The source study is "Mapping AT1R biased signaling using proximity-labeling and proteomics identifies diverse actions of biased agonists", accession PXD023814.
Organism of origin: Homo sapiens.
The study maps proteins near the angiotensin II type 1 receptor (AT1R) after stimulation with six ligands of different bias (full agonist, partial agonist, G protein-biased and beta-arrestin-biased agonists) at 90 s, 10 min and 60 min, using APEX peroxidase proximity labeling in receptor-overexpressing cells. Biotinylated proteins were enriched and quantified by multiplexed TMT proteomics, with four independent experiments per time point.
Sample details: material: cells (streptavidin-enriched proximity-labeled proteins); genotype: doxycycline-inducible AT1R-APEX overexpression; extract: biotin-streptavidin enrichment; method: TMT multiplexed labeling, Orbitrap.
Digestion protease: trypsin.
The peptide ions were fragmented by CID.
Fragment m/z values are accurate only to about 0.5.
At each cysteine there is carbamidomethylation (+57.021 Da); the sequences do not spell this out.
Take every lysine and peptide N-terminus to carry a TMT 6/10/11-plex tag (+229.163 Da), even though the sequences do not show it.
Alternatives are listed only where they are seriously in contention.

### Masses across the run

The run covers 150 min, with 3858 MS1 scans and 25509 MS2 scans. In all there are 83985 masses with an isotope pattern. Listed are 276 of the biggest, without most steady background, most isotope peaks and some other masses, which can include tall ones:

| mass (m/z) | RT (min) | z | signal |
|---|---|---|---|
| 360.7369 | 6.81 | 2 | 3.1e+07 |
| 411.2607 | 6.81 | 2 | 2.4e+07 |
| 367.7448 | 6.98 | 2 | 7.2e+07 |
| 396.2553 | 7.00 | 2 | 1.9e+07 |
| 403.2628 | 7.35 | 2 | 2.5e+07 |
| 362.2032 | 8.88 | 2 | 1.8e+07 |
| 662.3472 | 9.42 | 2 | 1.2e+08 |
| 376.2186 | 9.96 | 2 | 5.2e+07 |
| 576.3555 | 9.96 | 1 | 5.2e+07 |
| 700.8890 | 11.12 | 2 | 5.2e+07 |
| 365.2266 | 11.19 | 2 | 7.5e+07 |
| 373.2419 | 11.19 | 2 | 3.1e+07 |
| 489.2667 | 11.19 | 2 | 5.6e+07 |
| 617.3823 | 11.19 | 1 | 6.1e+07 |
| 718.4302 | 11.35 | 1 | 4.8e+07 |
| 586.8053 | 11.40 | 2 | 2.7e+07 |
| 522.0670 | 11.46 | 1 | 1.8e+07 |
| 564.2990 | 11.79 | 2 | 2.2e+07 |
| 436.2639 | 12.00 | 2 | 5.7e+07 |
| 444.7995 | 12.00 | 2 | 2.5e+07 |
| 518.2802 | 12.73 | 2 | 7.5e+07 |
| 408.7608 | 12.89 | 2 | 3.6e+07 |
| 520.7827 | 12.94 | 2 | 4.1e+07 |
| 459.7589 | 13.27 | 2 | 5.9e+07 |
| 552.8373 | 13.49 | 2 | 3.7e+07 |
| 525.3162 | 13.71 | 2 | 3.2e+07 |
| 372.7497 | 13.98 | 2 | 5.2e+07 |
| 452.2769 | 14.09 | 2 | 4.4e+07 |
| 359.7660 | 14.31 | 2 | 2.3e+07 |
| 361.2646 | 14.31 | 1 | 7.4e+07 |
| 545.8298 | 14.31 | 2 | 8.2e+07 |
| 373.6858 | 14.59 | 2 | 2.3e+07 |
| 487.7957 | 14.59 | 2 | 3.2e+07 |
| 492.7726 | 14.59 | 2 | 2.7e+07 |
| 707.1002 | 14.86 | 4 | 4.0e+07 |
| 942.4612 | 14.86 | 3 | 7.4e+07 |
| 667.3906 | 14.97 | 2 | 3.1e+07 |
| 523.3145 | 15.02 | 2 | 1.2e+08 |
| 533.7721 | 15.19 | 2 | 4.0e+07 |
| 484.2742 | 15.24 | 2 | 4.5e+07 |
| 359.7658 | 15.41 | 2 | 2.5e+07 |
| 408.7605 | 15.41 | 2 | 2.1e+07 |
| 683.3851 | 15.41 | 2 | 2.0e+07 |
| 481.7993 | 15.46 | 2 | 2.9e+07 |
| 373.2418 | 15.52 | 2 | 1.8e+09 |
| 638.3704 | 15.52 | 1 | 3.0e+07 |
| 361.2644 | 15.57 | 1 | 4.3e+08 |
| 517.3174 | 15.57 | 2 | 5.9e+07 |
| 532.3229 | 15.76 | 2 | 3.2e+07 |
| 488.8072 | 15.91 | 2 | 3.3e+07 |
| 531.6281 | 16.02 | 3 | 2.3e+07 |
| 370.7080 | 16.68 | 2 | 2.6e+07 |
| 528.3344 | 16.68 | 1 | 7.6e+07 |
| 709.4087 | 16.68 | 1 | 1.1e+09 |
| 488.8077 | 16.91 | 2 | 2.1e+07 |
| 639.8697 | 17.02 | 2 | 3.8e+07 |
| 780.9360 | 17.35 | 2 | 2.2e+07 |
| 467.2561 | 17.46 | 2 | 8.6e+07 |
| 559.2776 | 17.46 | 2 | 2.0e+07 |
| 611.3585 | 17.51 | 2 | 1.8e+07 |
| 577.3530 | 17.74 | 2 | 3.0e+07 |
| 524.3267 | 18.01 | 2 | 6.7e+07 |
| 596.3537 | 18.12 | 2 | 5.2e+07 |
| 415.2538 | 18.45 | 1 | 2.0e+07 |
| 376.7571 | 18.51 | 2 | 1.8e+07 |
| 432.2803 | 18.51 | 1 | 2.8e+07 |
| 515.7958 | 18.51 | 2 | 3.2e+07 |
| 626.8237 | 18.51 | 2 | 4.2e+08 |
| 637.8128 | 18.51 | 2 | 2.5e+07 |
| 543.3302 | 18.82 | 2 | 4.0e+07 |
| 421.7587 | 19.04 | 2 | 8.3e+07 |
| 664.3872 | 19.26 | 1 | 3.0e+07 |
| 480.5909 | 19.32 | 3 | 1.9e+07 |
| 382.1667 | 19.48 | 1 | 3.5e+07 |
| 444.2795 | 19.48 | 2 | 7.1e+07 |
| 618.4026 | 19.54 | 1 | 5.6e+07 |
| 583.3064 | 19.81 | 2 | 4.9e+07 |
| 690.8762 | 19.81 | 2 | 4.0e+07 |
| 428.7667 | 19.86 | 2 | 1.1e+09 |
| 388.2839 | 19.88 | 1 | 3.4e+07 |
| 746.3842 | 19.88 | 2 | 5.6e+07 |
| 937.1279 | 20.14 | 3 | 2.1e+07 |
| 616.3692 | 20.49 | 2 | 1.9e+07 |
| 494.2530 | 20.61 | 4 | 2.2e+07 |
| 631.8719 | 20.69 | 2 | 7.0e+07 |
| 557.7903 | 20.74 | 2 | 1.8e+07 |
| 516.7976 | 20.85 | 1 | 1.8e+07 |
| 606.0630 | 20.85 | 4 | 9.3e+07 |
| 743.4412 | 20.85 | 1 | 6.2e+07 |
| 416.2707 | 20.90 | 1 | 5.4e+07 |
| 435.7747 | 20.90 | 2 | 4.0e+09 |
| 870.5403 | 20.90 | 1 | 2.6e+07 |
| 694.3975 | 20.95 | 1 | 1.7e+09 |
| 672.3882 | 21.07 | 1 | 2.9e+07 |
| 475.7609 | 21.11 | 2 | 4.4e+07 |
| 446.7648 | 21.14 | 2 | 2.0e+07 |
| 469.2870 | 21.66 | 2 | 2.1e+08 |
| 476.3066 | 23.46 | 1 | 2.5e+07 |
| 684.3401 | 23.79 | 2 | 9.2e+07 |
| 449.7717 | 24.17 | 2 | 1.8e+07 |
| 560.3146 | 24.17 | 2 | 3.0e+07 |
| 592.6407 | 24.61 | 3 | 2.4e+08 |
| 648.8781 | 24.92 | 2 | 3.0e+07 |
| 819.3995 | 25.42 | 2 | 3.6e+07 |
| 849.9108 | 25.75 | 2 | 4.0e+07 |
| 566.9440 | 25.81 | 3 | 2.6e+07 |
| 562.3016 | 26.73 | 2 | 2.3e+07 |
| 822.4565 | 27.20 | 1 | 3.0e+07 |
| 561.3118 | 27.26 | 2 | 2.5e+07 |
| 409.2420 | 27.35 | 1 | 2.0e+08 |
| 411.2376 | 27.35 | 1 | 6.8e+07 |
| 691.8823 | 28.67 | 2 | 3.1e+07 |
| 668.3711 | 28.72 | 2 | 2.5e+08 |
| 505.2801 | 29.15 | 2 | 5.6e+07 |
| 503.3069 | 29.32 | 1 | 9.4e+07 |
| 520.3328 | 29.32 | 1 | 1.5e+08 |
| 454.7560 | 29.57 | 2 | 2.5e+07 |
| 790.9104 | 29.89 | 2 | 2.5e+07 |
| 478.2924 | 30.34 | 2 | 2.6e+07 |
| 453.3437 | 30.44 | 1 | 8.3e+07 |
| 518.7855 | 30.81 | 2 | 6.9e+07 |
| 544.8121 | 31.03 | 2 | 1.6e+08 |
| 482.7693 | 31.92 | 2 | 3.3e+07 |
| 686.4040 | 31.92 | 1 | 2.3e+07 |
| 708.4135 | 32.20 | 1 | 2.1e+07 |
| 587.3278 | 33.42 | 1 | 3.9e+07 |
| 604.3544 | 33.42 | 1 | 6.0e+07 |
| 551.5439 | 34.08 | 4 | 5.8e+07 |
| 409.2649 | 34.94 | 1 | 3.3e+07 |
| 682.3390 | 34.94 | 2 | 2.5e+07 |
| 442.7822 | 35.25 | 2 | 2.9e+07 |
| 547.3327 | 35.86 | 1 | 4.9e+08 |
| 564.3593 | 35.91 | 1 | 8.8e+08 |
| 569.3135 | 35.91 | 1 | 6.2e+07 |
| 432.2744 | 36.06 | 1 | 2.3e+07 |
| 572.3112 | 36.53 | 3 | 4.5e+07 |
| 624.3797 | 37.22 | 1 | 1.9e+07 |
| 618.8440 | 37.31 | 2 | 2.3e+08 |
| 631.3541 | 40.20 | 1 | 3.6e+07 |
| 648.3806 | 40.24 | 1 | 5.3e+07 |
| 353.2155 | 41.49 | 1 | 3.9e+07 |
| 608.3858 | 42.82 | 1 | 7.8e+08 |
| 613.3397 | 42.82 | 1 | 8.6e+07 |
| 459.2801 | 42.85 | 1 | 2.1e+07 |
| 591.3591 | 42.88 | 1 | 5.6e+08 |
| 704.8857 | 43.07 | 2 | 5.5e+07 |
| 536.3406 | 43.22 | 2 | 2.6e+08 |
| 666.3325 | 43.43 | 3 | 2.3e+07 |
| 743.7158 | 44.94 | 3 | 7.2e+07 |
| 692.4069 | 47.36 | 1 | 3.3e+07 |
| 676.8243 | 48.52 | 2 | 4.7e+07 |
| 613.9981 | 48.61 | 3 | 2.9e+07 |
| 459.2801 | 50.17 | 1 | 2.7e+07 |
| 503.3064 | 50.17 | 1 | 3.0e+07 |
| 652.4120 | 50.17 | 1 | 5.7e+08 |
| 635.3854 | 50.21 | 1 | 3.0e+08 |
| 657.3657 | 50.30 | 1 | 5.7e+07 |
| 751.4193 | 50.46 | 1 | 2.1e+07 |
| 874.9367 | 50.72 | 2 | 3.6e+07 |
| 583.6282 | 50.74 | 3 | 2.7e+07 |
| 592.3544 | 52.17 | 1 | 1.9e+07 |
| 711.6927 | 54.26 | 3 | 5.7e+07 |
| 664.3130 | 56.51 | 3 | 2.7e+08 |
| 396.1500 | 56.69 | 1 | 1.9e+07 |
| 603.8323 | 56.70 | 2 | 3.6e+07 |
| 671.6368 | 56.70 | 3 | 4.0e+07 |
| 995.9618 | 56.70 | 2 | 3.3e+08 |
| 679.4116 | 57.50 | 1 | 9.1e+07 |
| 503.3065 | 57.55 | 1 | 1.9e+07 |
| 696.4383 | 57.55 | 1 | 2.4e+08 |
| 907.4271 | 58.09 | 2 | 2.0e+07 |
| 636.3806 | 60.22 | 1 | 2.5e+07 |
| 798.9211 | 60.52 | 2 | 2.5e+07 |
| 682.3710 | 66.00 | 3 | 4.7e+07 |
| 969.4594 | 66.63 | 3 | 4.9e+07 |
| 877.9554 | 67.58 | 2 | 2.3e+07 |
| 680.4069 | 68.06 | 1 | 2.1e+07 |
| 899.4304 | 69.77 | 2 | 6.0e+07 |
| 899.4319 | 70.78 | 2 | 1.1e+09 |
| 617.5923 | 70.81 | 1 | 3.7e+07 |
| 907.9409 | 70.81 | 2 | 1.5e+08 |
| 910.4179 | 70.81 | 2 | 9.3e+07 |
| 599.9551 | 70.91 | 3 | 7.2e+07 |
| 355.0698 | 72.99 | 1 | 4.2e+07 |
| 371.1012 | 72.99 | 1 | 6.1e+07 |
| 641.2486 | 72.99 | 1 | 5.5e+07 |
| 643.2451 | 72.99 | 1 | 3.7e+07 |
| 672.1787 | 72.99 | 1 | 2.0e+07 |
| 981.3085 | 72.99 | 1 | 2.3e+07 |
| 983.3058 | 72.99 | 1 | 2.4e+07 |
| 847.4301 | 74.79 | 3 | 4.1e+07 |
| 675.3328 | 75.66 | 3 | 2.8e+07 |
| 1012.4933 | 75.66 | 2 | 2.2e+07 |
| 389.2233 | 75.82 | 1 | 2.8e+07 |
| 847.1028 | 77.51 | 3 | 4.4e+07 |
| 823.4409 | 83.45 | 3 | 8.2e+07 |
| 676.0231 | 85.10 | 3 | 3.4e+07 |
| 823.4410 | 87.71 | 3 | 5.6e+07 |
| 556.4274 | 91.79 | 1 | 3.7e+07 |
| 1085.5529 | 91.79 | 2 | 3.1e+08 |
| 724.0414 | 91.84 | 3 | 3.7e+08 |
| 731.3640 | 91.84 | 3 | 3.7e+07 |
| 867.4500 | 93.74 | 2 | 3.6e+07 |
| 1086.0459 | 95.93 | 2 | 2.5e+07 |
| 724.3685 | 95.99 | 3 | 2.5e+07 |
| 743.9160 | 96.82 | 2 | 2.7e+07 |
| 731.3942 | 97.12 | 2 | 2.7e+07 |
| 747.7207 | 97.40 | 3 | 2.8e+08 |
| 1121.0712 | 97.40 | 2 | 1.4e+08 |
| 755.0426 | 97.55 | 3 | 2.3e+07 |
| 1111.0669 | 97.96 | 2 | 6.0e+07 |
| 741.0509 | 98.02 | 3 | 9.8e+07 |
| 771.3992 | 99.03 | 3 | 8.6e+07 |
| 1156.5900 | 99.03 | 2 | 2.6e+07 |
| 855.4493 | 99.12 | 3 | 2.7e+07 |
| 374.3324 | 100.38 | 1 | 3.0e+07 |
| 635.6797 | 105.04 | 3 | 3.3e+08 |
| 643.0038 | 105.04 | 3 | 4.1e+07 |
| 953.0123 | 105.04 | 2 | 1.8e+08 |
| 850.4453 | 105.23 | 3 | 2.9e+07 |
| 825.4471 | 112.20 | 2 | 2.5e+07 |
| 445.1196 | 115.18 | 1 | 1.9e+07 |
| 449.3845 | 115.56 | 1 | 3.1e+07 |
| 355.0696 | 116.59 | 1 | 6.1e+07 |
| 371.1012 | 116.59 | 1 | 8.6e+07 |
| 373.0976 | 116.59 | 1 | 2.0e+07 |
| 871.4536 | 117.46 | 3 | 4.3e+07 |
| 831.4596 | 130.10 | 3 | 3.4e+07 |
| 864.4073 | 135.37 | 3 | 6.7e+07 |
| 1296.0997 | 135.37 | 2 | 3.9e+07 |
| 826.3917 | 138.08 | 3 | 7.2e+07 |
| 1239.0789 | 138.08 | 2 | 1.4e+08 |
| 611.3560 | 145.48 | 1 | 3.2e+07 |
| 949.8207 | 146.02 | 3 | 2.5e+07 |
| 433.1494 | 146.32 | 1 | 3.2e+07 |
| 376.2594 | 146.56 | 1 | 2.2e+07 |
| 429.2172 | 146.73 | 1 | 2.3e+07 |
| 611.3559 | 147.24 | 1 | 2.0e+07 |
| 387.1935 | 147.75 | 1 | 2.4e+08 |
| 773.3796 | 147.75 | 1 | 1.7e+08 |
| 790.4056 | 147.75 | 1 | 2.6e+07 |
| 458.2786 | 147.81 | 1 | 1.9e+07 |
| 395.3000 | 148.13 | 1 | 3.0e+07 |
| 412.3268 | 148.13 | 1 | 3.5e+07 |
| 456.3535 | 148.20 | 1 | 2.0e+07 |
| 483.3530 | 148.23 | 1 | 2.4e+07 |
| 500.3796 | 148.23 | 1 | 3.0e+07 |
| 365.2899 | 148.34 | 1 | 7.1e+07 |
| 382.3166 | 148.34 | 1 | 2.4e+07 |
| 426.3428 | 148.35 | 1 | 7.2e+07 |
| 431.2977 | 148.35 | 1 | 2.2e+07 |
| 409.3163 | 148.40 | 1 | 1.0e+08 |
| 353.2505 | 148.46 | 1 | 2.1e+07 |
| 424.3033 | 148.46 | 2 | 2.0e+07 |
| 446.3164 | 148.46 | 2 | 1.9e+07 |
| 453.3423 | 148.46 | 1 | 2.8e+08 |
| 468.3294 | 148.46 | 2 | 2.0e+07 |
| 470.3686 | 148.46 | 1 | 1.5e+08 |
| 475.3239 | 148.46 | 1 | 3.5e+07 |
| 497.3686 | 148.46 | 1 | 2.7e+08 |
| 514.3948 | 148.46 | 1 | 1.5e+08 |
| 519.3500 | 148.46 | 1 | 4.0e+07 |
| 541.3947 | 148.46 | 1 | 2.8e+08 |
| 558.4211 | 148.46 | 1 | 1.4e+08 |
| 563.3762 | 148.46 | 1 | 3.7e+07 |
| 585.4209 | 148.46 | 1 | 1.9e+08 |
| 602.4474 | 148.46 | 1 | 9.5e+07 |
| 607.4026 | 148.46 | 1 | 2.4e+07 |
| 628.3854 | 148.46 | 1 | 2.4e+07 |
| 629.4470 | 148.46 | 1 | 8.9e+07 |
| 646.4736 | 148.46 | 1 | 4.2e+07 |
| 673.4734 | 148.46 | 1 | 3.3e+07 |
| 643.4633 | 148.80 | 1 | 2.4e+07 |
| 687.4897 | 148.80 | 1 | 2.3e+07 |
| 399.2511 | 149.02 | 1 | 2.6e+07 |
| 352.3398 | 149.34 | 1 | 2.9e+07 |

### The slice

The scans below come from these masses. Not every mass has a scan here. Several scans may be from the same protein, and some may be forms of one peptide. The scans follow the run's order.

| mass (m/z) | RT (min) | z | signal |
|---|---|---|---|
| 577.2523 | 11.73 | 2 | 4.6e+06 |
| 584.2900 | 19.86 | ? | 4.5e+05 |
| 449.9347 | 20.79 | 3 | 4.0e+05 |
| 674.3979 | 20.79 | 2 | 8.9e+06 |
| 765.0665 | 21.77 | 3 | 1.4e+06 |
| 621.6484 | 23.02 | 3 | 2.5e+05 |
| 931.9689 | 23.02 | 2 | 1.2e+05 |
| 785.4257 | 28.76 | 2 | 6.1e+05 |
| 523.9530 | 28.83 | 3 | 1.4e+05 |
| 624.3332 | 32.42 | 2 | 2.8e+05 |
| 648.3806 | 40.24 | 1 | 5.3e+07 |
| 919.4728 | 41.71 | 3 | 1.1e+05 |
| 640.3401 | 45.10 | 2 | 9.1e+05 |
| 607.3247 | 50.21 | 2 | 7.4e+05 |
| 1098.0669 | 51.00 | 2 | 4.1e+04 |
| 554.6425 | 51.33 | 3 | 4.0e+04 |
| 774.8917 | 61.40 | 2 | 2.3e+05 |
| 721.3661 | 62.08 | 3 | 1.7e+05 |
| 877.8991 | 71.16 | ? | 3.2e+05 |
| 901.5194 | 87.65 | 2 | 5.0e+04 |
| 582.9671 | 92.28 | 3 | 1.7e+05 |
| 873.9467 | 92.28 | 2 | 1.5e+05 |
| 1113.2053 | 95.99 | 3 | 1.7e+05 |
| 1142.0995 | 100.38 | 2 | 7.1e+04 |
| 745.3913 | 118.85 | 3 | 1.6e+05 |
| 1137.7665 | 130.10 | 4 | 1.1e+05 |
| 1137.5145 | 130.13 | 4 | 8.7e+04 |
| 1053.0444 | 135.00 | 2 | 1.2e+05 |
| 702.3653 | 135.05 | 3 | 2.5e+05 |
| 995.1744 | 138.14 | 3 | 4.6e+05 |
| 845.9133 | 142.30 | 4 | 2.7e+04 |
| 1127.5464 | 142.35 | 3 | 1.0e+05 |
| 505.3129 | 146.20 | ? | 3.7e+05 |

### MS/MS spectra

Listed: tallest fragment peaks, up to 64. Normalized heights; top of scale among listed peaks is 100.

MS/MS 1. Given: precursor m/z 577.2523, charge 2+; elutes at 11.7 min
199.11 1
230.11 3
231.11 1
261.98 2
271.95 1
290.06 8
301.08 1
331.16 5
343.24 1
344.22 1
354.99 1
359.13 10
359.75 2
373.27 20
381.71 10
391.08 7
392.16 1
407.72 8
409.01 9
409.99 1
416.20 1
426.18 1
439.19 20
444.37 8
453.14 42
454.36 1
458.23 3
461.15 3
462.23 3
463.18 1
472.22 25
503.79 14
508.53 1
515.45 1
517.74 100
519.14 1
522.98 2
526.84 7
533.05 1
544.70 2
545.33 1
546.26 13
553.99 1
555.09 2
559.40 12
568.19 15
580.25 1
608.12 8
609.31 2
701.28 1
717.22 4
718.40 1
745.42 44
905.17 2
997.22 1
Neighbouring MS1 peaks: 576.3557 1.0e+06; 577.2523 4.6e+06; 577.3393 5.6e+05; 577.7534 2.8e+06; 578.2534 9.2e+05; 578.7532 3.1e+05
Matched peaks: 373.27 -> b4++, 391.08 -> y3-H2O, 392.16 -> y3-H2O 13C, 409.01 -> y3, 409.99 -> y3 13C, 453.14 -> b5++, 461.15 -> b2, 517.74 -> b6++, 546.26 -> y4, 568.19 -> prec-H2O++, 608.12 -> b3, 609.31 -> b3 13C, 717.22 -> a4, 745.42 -> b4
First choice: ACFHCET, 0.99
From: LIM and SH3 domain protein 1 (LASP1, Q14847)

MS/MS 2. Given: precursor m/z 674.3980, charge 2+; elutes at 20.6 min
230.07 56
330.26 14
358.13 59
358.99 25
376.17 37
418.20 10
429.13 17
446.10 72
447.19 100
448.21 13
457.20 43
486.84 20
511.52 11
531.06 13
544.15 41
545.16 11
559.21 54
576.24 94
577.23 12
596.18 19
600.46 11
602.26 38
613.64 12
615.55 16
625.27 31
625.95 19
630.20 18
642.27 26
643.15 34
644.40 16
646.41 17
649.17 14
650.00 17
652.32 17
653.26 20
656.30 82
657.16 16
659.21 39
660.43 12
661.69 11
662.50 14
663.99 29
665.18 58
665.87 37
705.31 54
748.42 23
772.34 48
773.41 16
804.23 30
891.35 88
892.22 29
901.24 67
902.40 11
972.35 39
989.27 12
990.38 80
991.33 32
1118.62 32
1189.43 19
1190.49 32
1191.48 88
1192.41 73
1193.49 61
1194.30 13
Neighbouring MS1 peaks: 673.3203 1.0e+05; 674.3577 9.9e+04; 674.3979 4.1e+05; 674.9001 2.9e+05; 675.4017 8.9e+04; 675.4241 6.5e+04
Matched peaks: 330.26 -> a1, 358.13 -> b1, 376.17 -> y1, 429.13 -> a2 or y2-H2O, 446.10 -> y6++, 447.19 -> y2, 448.21 -> y2 13C, 457.20 -> b2, 544.15 -> b3, 545.16 -> b3 13C, 576.24 -> y3, 577.23 -> y3 13C, 625.27 -> b4-H2O, 643.15 -> b4, 665.18 -> prec-H2O++, 705.31 -> y4, 772.34 -> b5, 773.41 -> b5 13C, 804.23 -> y5, 891.35 -> y6, 892.22 -> y6 13C, 901.24 -> b6, 902.40 -> b6 13C, 972.35 -> b7, 990.38 -> y7, 991.33 -> y7 13C
First choice: QVSVEEAK, 0.99
From: Ras-related protein Ral-A (RALA, P11233)

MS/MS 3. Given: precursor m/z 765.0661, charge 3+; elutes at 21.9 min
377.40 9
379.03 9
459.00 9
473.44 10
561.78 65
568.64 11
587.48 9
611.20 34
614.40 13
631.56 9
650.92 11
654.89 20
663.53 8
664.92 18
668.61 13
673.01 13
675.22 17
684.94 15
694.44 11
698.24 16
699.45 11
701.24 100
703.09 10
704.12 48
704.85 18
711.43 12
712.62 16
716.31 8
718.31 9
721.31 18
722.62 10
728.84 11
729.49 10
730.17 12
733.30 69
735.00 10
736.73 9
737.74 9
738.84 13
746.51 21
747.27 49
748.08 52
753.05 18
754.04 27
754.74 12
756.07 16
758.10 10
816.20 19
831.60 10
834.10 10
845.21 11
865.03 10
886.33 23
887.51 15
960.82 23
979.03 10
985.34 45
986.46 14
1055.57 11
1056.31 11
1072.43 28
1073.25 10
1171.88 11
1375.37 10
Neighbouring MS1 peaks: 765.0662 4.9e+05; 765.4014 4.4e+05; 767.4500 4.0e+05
Matched peaks: 561.78 -> b8++, 611.20 -> b9++, 654.89 -> y11++, 675.22 -> b10++, 704.12 -> y12++, 816.20 -> y7, 886.33 -> b6, 887.51 -> b6 13C, 985.34 -> b7, 986.46 -> b7 13C, 1072.43 -> y9, 1073.25 -> y9 13C
First choice: NVENAEVHVQQANQQLSR, 0.75
From: Syntaxin-7 (STX7, O15400), if the peptide is right

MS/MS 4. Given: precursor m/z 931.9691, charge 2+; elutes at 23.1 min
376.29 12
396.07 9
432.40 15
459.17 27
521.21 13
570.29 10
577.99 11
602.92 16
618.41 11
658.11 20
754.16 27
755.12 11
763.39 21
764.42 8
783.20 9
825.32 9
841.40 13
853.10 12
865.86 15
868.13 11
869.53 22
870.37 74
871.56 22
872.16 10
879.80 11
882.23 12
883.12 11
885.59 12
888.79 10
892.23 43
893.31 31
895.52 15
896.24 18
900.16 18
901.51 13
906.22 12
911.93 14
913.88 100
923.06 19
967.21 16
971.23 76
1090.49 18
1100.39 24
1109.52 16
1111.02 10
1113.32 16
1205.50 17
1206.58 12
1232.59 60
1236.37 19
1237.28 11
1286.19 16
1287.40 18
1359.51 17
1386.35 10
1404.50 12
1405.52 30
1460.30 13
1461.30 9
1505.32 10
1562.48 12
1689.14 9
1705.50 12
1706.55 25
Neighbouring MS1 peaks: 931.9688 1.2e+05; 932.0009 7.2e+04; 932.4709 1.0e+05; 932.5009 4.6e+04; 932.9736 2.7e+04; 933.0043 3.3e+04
Matched peaks: 376.29 -> y1, 763.39 -> y5, 764.42 -> y5 13C, 892.23 -> y6, 893.31 -> y6 13C, 923.06 -> prec-H2O++, 971.23 -> b8, 1100.39 -> b9, 1232.59 -> y9, 1562.48 -> y13
First choice: AGGSEPQDEWGGSK, 0.99
From: Neurabin-1 (PPP1R9A, Q9ULJ8)

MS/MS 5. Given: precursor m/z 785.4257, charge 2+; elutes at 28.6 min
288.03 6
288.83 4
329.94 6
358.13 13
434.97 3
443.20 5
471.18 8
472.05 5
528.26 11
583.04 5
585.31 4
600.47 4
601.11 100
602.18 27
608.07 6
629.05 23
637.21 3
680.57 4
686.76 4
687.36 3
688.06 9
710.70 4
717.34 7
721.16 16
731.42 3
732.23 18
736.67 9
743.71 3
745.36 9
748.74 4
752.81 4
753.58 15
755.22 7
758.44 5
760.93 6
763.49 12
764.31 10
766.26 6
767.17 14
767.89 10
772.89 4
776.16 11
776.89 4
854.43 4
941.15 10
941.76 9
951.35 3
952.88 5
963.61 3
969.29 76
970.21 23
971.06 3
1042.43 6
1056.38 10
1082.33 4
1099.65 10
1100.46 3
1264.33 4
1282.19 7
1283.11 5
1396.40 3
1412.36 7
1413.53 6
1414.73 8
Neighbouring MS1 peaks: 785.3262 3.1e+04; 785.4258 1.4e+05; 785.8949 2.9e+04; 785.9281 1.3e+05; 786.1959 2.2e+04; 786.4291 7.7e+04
Matched peaks: 288.03 -> y2, 329.94 -> a1, 358.13 -> b1, 443.20 -> a2, 471.18 -> b2, 528.26 -> b3, 601.11 -> y5, 602.18 -> y5 13C, 629.05 -> b4, 776.16 -> prec-H2O++, 854.43 -> b6, 941.15 -> y8, 951.35 -> b7-H2O, 969.29 -> b7, 970.21 -> b7 13C, 1042.43 -> y9, 1056.38 -> b8, 1082.33 -> y10-NH3, 1099.65 -> y10, 1100.46 -> y10 13C, 1264.33 -> b10-H2O
First choice: QLGTPQDSPELR, 0.99
From: Syntaxin-7 (STX7, O15400)

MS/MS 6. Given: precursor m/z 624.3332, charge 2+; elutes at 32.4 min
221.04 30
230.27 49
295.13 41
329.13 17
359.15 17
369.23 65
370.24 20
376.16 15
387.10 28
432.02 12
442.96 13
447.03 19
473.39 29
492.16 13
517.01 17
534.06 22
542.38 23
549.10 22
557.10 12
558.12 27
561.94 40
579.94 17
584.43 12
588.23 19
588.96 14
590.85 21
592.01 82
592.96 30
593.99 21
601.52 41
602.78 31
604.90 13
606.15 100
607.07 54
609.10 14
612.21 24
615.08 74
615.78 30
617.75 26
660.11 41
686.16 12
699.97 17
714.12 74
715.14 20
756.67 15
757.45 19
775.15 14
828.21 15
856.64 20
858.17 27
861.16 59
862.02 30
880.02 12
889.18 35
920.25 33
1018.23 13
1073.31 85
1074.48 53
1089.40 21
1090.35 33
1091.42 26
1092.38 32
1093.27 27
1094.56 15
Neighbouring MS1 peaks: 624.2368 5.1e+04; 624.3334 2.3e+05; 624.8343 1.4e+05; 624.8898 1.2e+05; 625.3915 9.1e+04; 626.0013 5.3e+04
Matched peaks: 359.15 -> b1, 387.10 -> y3, 517.01 -> y4-NH3, 534.06 -> y4, 558.12 -> a3, 615.08 -> prec-H2O++, 714.12 -> b4, 715.14 -> b4 13C, 775.15 -> y6, 861.16 -> b5, 862.02 -> b5 13C, 889.18 -> y7, 1073.31 -> b7, 1074.48 -> b7 13C
First choice: ENLQFPDR, 0.95
From: Transcription termination factor 2 (TTF2, Q9UNY4)

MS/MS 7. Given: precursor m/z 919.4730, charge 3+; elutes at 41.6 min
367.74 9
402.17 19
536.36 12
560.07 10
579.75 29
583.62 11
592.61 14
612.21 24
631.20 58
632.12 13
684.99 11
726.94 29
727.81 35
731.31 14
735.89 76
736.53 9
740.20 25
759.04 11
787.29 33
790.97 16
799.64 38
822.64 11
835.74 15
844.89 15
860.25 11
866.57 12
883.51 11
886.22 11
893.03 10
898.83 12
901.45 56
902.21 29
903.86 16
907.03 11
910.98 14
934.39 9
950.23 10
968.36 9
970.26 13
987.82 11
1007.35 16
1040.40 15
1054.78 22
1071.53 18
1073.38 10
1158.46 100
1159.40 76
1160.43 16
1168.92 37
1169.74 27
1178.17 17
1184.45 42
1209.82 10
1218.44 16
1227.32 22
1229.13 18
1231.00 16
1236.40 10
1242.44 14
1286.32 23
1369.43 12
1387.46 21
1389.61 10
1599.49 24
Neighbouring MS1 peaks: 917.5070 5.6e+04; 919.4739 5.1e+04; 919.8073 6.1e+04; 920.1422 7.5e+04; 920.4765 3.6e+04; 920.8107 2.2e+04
Matched peaks: 402.17 -> y3, 560.07 -> b4, 579.75 -> y10++, 612.21 -> b12-H2O++, 631.20 -> b5, 632.12 -> b5 13C, 726.94 -> b14-H2O++, 731.31 -> y6, 735.89 -> b14++, 787.29 -> y14++, 790.97 -> b15-H2O++, 799.64 -> b15++, 1071.53 -> b10, 1158.46 -> y10, 1159.40 -> y10 13C, 1168.92 -> b22-H2O++, 1178.17 -> b22++, 1184.45 -> b11, 1286.32 -> y11, 1387.46 -> y12
First choice: SGSVAPANSALGQTQPSDQDTLVQR, 0.90
From: PDZ and LIM domain protein 5 (PDLIM5, Q96HC4)

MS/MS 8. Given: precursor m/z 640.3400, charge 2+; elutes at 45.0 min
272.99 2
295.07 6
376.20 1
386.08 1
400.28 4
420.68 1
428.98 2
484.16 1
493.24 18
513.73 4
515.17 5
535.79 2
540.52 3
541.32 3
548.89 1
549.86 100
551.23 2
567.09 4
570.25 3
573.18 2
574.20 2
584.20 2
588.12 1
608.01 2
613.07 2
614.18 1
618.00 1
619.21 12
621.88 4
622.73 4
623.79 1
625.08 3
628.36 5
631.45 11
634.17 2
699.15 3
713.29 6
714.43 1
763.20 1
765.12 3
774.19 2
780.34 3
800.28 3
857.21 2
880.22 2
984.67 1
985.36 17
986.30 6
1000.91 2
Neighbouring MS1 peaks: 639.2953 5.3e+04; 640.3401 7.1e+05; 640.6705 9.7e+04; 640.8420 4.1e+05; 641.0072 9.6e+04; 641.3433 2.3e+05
Matched peaks: 295.07 -> y2, 400.28 -> b2, 515.17 -> b3, 567.09 -> y5, 631.45 -> prec-H2O++, 713.29 -> b5, 714.43 -> b5 13C, 765.12 -> y7, 800.28 -> b6, 985.36 -> b8, 986.30 -> b8 13C
First choice: AVDPTSGQLY, 0.99
From: Nuclear pore membrane glycoprotein 210 (NUP210, Q8TEM1)

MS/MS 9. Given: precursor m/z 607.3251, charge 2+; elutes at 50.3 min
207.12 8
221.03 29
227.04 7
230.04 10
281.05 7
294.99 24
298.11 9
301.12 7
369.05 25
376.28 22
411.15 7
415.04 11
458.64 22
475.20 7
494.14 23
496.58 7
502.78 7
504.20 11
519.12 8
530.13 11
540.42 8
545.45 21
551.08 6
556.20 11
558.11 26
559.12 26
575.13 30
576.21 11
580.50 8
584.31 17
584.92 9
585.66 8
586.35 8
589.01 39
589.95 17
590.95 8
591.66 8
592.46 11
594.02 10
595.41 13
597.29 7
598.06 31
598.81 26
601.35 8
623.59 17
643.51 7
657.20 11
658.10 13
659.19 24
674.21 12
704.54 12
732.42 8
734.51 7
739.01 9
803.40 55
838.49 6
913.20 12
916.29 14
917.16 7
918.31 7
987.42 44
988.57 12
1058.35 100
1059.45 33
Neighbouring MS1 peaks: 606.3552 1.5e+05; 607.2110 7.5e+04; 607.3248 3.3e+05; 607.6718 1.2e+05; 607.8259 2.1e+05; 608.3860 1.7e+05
Matched peaks: 227.04 -> y2, 281.05 -> y3-NH3, 298.11 -> y3, 301.12 -> b1, 411.15 -> y4, 598.06 -> prec-H2O++, 674.21 -> b4, 803.40 -> b5, 913.20 -> y8, 916.29 -> b6, 917.16 -> b6 13C, 987.42 -> b7, 988.57 -> b7 13C, 1058.35 -> b8, 1059.45 -> b8 13C
First choice: APFEEIAAH, 0.99
From: Protein EFR3 homolog B (EFR3B, Q9Y2G0)

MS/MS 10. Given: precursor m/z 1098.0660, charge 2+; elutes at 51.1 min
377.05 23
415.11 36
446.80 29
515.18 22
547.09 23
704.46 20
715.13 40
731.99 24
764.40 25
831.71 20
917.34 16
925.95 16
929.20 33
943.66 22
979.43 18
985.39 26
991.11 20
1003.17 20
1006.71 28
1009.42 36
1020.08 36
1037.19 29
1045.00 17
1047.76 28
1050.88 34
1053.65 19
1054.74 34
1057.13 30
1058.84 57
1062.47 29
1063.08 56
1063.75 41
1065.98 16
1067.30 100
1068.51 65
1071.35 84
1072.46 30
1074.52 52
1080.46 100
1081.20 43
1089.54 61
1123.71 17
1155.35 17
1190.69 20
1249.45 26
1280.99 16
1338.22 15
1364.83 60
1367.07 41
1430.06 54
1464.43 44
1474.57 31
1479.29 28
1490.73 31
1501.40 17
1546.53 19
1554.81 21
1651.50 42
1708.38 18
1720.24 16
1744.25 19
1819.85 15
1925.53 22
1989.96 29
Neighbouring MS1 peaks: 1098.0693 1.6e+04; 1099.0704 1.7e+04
Matched peaks: 831.71 -> y6, 917.34 -> b6-H2O, 1006.71 -> b7, 1063.75 -> b8, 1089.54 -> prec-H2O++, 1249.45 -> b10, 1364.83 -> b11, 1490.73 -> y13, 1819.85 -> b16
First choice: TVDCTEAGEGDVSVGIK, 0.99
From: Filamin-B (FLNB, O75369)

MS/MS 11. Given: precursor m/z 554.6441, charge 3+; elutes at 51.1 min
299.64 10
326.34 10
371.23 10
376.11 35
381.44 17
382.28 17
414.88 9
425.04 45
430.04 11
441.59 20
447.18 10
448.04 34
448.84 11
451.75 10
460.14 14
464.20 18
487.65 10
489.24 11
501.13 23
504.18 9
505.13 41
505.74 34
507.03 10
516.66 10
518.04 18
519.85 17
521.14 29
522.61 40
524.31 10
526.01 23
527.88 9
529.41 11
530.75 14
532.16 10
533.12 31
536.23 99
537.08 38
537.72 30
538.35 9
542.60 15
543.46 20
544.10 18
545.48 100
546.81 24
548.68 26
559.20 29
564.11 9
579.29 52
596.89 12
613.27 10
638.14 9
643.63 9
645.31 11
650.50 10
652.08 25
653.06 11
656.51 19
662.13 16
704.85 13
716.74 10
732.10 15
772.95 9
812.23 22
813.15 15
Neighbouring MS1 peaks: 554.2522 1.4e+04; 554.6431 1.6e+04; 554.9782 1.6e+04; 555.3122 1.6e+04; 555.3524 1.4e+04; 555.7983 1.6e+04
Matched peaks: 376.11 -> y1, 441.59 -> b6++, 505.13 -> y2, 505.74 -> b7++, 559.20 -> b3, 579.29 -> b8++, 652.08 -> y3 or y9++
First choice: ESLPPEQFEK, 0.99
From: Peroxisomal biogenesis factor 19 (PEX19, P40855)

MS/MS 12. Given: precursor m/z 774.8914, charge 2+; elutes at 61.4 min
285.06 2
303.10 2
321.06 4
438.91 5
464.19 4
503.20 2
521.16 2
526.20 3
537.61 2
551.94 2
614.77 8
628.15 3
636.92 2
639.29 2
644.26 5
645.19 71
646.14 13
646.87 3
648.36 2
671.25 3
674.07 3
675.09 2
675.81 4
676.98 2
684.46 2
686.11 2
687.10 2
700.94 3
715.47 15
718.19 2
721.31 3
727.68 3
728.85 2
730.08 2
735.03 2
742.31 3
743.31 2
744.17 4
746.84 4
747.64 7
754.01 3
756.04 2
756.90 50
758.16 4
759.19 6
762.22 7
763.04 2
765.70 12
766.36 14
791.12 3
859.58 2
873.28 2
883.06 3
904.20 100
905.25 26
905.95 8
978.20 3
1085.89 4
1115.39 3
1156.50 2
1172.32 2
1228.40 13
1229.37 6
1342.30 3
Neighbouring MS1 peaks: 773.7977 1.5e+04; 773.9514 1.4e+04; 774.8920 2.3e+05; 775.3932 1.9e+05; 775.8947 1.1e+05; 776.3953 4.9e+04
Matched peaks: 303.10 -> y3-H2O, 321.06 -> y3, 464.19 -> b2, 628.15 -> y6-NH3, 645.19 -> y6, 646.14 -> y6 13C, 648.36 -> a4, 758.16 -> y7, 765.70 -> prec-H2O++, 791.12 -> b5, 873.28 -> y8, 904.20 -> b6, 905.25 -> b6 13C, 1115.39 -> b8, 1156.50 -> y11, 1228.40 -> b9, 1229.37 -> b9 13C
First choice: YAPDDIPNINST, 0.99
From: Afadin (AFDN, P55196)

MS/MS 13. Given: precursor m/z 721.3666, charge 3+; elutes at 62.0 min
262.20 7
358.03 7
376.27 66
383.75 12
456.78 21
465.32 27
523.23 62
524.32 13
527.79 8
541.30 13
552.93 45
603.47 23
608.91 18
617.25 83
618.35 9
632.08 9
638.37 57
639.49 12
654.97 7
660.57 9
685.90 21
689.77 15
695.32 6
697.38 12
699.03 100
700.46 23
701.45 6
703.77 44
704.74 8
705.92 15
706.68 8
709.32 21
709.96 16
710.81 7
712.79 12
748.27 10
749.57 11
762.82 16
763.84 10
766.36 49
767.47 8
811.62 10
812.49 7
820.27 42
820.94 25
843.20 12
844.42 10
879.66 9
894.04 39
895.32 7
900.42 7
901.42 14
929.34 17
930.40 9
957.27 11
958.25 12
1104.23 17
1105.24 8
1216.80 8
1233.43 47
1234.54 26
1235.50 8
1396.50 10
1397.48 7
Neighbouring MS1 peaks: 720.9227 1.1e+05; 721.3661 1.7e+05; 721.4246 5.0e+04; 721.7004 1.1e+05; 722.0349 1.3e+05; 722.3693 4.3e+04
Matched peaks: 262.20 -> y2++, 376.27 -> y1, 383.75 -> y4++, 465.32 -> y5++, 523.23 -> y2, 524.32 -> y2 13C, 552.93 -> b7++, 603.47 -> y7++, 617.25 -> b8++, 638.37 -> y3, 639.49 -> y3 13C, 660.57 -> y8++, 689.77 -> b9-H2O++, 699.03 -> b9++, 748.27 -> y4-H2O, 762.82 -> b10++, 766.36 -> y4, 767.47 -> y4 13C, 820.27 -> b11++, 843.20 -> b5, 894.04 -> b12++, 929.34 -> y5, 930.40 -> y5 13C, 957.27 -> b6, 1233.43 -> b8, 1234.54 -> b8 13C, 1396.50 -> b9, 1397.48 -> b9 13C
First choice: QVQEENFEYQDFK, 0.99
From: Kinesin-like protein KIF14 (KIF14, Q15058)

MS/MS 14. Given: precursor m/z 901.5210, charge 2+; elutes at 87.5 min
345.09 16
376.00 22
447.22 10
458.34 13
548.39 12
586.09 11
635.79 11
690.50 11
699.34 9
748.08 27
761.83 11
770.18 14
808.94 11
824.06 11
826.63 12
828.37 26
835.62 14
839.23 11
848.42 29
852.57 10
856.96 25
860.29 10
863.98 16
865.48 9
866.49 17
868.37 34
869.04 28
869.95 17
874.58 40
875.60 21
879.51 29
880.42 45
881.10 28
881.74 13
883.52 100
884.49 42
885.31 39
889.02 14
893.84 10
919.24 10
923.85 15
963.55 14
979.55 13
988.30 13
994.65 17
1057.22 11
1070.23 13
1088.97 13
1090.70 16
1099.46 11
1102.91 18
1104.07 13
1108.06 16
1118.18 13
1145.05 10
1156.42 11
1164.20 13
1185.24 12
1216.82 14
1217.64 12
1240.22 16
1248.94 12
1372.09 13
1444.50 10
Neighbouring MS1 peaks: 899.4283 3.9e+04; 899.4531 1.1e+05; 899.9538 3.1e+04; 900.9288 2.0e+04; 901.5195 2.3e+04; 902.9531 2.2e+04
Matched peaks: 345.09 -> b1, 376.00 -> y1, 458.34 -> b2, 586.09 -> b3, 699.34 -> b4, 828.37 -> b5
First choice: DLQIEVQEELK, 0.90
From: Nucleosome-remodeling factor subunit BPTF (BPTF, Q12830)

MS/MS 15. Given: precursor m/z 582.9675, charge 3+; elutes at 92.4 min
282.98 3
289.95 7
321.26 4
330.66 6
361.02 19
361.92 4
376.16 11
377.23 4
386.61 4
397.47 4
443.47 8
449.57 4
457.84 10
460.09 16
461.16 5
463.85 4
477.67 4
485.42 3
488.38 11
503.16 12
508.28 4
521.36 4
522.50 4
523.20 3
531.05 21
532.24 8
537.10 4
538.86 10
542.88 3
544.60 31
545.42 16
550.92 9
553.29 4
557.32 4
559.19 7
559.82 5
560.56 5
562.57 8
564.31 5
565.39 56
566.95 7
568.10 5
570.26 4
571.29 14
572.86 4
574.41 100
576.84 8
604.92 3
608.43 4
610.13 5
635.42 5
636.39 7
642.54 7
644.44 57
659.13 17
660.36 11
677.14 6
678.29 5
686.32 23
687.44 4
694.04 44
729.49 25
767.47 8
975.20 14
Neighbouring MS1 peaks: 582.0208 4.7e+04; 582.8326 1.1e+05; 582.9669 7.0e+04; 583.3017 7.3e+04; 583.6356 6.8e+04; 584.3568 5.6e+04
Matched peaks: 289.95 -> y2, 361.02 -> y3, 361.92 -> y3 13C, 386.61 -> y7++, 460.09 -> y4, 461.16 -> y4 13C, 488.38 -> b6++, 531.05 -> y5, 532.24 -> y5 13C, 537.10 -> y10++, 544.60 -> b7++, 576.84 -> prec-H2O+++, 644.44 -> b9++, 659.13 -> y6, 694.04 -> b10++, 729.49 -> b11++, 975.20 -> b6
First choice: EEWTEAIQAVADR, 0.99
From: RAC-gamma serine/threonine-protein kinase (AKT3, Q9Y243)

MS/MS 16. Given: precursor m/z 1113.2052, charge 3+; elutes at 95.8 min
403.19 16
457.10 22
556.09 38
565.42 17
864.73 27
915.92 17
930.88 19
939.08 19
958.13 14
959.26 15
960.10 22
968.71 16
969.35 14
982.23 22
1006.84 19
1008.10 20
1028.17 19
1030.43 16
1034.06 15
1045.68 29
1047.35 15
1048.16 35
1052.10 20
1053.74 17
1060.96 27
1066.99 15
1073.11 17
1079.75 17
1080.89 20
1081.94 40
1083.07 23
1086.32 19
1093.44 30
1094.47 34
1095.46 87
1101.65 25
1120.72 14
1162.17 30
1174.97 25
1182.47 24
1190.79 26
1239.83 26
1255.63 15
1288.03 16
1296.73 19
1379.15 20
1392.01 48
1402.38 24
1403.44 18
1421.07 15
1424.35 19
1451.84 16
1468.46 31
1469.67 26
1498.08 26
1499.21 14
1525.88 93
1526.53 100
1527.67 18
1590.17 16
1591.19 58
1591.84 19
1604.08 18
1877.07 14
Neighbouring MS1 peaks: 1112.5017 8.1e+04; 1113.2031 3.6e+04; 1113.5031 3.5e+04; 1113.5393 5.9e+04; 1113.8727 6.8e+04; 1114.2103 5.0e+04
Matched peaks: no ion series assigned
First choice: none found

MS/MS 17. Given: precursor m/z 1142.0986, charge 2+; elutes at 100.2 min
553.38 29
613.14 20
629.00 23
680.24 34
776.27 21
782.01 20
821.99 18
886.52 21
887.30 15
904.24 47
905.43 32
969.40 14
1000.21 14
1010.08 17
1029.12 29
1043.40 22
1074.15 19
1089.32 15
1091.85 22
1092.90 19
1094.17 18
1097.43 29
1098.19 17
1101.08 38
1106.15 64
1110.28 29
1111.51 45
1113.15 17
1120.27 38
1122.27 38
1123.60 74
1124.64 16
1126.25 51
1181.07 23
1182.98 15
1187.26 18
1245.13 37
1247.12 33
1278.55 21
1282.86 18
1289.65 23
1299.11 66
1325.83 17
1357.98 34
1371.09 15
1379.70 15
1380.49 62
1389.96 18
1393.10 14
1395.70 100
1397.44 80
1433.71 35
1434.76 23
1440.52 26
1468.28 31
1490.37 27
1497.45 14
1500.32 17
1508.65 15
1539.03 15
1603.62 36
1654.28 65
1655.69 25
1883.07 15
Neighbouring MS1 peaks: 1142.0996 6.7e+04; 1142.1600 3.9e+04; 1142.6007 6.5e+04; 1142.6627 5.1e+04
Matched peaks: 553.38 -> a3, 680.24 -> b4, 1440.52 -> b11, 1603.62 -> y14, 1883.07 -> b15
First choice: TSYVTSVEENTVDVEILR, 0.60; alternatively EVLYDSEGLSGEERGGK, 0.05
From: Desmocollin-2 (DSC2, Q02487), if the peptide is right

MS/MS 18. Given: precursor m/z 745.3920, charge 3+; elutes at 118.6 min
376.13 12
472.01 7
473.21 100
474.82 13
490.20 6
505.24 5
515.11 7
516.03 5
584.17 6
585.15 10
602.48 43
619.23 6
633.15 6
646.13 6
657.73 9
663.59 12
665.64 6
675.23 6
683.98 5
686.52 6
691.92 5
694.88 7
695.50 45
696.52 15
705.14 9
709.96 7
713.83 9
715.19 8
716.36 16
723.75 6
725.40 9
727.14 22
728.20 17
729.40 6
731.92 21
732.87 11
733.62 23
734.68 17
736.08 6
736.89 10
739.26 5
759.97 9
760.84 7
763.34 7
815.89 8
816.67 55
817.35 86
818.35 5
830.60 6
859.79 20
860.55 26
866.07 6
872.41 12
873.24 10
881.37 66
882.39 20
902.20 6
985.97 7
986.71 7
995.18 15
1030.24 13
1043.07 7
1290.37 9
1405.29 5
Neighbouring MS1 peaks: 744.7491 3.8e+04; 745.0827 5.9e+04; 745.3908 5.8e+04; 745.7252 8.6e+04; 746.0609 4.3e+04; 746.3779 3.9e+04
Matched peaks: 376.13 -> y1, 473.21 -> y2, 584.17 -> y3-H2O, 585.15 -> y3-NH3, 602.48 -> y3 or y8++, 723.75 -> y10++, 817.35 -> b12++, 872.41 -> b13-H2O++, 881.37 -> b13++, 1030.24 -> b7, 1290.37 -> b9
First choice: QEEDGLEFLDNLEPK, 0.99
From: Desmocollin-2 (DSC2, Q02487)

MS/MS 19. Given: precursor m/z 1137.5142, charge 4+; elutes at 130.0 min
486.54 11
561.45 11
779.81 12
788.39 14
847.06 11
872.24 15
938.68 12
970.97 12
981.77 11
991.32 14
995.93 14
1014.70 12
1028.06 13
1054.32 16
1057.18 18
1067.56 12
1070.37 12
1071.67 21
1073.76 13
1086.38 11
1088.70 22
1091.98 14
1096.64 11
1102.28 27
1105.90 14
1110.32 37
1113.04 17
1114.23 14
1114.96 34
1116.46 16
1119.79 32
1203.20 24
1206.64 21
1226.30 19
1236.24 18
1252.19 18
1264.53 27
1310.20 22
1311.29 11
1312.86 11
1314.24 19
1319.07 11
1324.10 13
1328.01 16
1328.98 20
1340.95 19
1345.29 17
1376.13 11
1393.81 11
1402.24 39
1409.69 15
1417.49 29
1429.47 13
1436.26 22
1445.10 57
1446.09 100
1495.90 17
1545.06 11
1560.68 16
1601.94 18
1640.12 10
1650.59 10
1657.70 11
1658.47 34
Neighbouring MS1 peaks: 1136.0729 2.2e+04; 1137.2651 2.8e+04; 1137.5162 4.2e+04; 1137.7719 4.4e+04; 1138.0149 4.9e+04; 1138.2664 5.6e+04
Matched peaks: 1057.18 -> y8, 1070.37 -> b8, 1206.64 -> y21++, 1314.24 -> b10, 1328.01 -> y23++, 1429.47 -> b11, 1445.10 -> y25++, 1545.06 -> b26++, 1601.94 -> b27++, 1657.70 -> b13
First choice: AVYDYSAADEDEVSFQDGDTIVNVQQIDDGWM(+15.99)YGTVER at M+1, 0.75
From: LIM and SH3 domain protein 1 (LASP1, Q14847), if the peptide is right

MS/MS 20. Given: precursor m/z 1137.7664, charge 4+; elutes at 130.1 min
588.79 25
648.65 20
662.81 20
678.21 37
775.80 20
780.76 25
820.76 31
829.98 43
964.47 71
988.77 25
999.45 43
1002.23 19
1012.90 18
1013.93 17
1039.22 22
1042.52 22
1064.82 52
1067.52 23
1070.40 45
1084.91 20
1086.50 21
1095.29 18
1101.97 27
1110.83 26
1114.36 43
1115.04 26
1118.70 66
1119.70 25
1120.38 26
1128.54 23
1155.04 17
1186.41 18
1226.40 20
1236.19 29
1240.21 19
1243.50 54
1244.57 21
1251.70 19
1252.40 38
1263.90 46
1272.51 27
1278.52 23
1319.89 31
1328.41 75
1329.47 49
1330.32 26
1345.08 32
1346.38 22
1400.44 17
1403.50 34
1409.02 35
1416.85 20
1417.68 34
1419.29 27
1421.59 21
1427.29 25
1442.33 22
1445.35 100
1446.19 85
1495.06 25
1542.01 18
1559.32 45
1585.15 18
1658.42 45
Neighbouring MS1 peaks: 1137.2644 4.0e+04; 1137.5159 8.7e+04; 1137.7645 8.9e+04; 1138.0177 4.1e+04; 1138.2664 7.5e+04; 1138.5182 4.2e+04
Matched peaks: 678.21 -> b4, 999.45 -> b7, 1070.40 -> b8, 1114.36 -> y9, 1120.38 -> y19++, 1263.90 -> y22++, 1328.41 -> y23++, 1445.35 -> y25++, 1495.06 -> y26++, 1559.32 -> y27++
First choice: AVYDYSAADEDEVSFQDGDTIVNVQQIDDGWM(+15.99)YGTVER at M+2, 0.70; alternatively AVYDYSAADEDEVSFQDGDTIVN(+0.98)VQQIDDGWM(+15.99)YGTVER at M+1, 0.10
From: LIM and SH3 domain protein 1 (LASP1, Q14847), if the peptide is right

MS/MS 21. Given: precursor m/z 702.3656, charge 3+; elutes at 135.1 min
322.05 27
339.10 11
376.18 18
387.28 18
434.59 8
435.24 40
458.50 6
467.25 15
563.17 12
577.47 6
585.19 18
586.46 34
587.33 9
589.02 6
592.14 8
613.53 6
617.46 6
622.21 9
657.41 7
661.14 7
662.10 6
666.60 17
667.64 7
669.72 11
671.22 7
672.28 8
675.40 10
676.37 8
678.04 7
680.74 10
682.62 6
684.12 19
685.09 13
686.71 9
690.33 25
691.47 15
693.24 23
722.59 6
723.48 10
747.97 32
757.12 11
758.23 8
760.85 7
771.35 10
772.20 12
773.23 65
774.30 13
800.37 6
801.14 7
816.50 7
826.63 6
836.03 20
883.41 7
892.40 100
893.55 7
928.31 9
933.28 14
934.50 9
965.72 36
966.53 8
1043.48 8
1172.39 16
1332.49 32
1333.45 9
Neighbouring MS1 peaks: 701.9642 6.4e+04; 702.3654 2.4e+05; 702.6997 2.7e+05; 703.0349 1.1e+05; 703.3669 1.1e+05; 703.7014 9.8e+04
Matched peaks: 322.05 -> y2, 387.28 -> y6++, 435.24 -> y3, 467.25 -> y7++, 563.17 -> y4, 585.19 -> b3, 586.46 -> b8++, 589.02 -> y9++, 666.60 -> b9++, 760.85 -> y12++, 772.20 -> b11++, 773.23 -> y6, 774.30 -> y6 13C, 836.03 -> b12++, 883.41 -> b13-H2O++, 892.40 -> b13++, 928.31 -> b6, 933.28 -> y7, 965.72 -> b14++, 1043.48 -> b7, 1172.39 -> b8, 1332.49 -> b9, 1333.45 -> b9 13C
First choice: EIILDDDECPLQIFR, 0.99
From: Afadin (AFDN, P55196)

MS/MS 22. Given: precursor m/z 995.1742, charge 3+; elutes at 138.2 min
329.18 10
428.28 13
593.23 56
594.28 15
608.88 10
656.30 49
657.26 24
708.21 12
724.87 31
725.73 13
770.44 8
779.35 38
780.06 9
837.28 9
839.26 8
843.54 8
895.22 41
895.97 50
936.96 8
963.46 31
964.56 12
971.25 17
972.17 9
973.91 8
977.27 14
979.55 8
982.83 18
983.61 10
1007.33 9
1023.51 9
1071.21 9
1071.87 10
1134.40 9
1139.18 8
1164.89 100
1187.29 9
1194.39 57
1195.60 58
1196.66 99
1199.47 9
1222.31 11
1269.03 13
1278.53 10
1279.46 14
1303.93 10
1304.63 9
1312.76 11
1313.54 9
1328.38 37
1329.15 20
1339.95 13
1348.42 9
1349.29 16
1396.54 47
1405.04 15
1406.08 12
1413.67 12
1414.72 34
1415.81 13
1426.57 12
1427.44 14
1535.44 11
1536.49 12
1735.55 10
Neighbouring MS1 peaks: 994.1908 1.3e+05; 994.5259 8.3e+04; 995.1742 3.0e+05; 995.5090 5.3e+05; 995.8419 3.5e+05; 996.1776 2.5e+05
Matched peaks: 329.18 -> b1, 428.28 -> b2, 593.23 -> y5, 594.28 -> y5 13C, 656.30 -> b4, 657.26 -> b4 13C, 708.21 -> y6, 724.87 -> b11++, 837.28 -> y7, 895.97 -> b14++, 936.96 -> b15-H2O++, 971.25 -> b7, 972.17 -> b7 13C, 1007.33 -> y18++, 1071.87 -> y19++, 1164.89 -> y21++, 1194.39 -> y11, 1222.31 -> y22++, 1278.53 -> y23++, 1303.93 -> b22-H2O++, 1328.38 -> y24++, 1348.42 -> b23++, 1405.04 -> b24++
First choice: VVLDGEEVQIDILDTAGQEDYAAIR with a sodium ion in place of a proton (+21.982 Da) (unlocalised), 0.40
From: Ras-related protein Ral-A (RALA, P11233) (or a close relative), if the peptide is right

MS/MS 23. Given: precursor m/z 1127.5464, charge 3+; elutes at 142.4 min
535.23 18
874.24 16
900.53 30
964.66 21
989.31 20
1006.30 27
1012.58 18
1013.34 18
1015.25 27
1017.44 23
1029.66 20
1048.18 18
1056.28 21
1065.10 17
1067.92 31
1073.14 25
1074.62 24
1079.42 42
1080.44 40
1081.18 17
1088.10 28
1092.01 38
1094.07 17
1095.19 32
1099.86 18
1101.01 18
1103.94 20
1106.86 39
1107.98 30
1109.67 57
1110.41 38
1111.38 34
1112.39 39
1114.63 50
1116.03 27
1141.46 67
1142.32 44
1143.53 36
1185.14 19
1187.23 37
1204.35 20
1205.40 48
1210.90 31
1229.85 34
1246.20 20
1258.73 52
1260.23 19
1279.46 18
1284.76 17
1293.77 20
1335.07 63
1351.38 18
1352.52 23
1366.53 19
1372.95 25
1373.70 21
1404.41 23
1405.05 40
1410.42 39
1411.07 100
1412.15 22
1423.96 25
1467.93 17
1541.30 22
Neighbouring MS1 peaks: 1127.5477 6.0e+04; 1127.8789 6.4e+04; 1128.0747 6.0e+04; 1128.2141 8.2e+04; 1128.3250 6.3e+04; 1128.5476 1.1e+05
Matched peaks: 535.23 -> y5, 874.24 -> y8, 964.66 -> b15++, 989.31 -> y9, 1012.58 -> b7, 1015.25 -> b16++ or y18++, 1141.46 -> b8, 1142.32 -> b8 13C, 1185.14 -> y21++, 1205.40 -> y11, 1293.77 -> b21-H2O++, 1352.52 -> y12, 1423.96 -> b23++
First choice: IELLQDAEPLDFNAETFTDDPLESESGR, 0.90
From: G-protein coupled receptor-associated protein LMBRD2 (LMBRD2, Q68DH5)

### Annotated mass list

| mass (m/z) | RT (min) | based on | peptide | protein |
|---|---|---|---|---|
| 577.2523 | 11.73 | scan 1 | ACFHCET | LASP1 |
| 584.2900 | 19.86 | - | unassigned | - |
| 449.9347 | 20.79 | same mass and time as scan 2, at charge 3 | QVSVEEAK | RALA |
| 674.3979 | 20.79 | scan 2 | QVSVEEAK | RALA |
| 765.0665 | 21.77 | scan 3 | NVENAEVHVQQANQQLSR (uncertain) | STX7, if the peptide is right |
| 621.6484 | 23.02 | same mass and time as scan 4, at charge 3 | AGGSEPQDEWGGSK | PPP1R9A |
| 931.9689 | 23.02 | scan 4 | AGGSEPQDEWGGSK | PPP1R9A |
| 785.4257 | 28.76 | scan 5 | QLGTPQDSPELR | STX7 |
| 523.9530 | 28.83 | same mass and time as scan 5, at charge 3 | QLGTPQDSPELR | STX7 |
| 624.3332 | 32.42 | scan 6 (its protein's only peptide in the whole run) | ENLQFPDR | TTF2 (rests on one peptide) |
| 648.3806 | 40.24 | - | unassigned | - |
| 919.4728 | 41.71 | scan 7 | SGSVAPANSALGQTQPSDQDTLVQR | PDLIM5 |
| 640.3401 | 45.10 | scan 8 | AVDPTSGQLY | NUP210 |
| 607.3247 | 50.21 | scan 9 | APFEEIAAH | EFR3B |
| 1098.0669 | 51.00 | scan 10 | TVDCTEAGEGDVSVGIK | FLNB |
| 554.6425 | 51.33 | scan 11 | ESLPPEQFEK | PEX19 |
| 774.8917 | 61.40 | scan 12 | YAPDDIPNINST | AFDN |
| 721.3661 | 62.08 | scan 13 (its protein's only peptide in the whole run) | QVQEENFEYQDFK | KIF14 (rests on one peptide) |
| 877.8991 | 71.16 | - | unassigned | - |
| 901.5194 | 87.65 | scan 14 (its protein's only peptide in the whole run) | DLQIEVQEELK | BPTF (rests on one peptide) |
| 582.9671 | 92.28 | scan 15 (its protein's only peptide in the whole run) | EEWTEAIQAVADR | AKT3 (rests on one peptide) |
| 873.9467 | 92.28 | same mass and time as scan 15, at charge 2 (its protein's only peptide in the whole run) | EEWTEAIQAVADR | AKT3 (rests on one peptide) |
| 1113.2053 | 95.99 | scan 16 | unassigned | - |
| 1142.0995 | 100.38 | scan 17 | TSYVTSVEENTVDVEILR (uncertain) | DSC2, if the peptide is right |
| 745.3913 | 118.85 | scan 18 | QEEDGLEFLDNLEPK | DSC2 |
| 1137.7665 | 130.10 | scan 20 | AVYDYSAADEDEVSFQDGDTIVNVQQIDDGWM(+15.99)YGTVER at M+2 (uncertain) | LASP1, if the peptide is right |
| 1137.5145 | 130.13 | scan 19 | AVYDYSAADEDEVSFQDGDTIVNVQQIDDGWM(+15.99)YGTVER at M+1 (uncertain) | LASP1, if the peptide is right |
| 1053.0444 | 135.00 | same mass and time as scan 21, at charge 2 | EIILDDDECPLQIFR | AFDN |
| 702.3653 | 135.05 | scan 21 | EIILDDDECPLQIFR | AFDN |
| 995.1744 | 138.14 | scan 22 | VVLDGEEVQIDILDTAGQEDYAAIR plus a sodium ion in place of a proton (+21.982 Da), site not determined (only a guess) | RALA (or a close relative), if the peptide is right |
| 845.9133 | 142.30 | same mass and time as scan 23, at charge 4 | IELLQDAEPLDFNAETFTDDPLESESGR | LMBRD2 |
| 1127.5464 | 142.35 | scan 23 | IELLQDAEPLDFNAETFTDDPLESESGR | LMBRD2 |
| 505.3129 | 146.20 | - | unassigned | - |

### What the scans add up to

- Scans 12 and 21: 2 peptides of Afadin (AFDN, P55196). These scans cover residues 316-330 and 858-869 of its 1824 residues.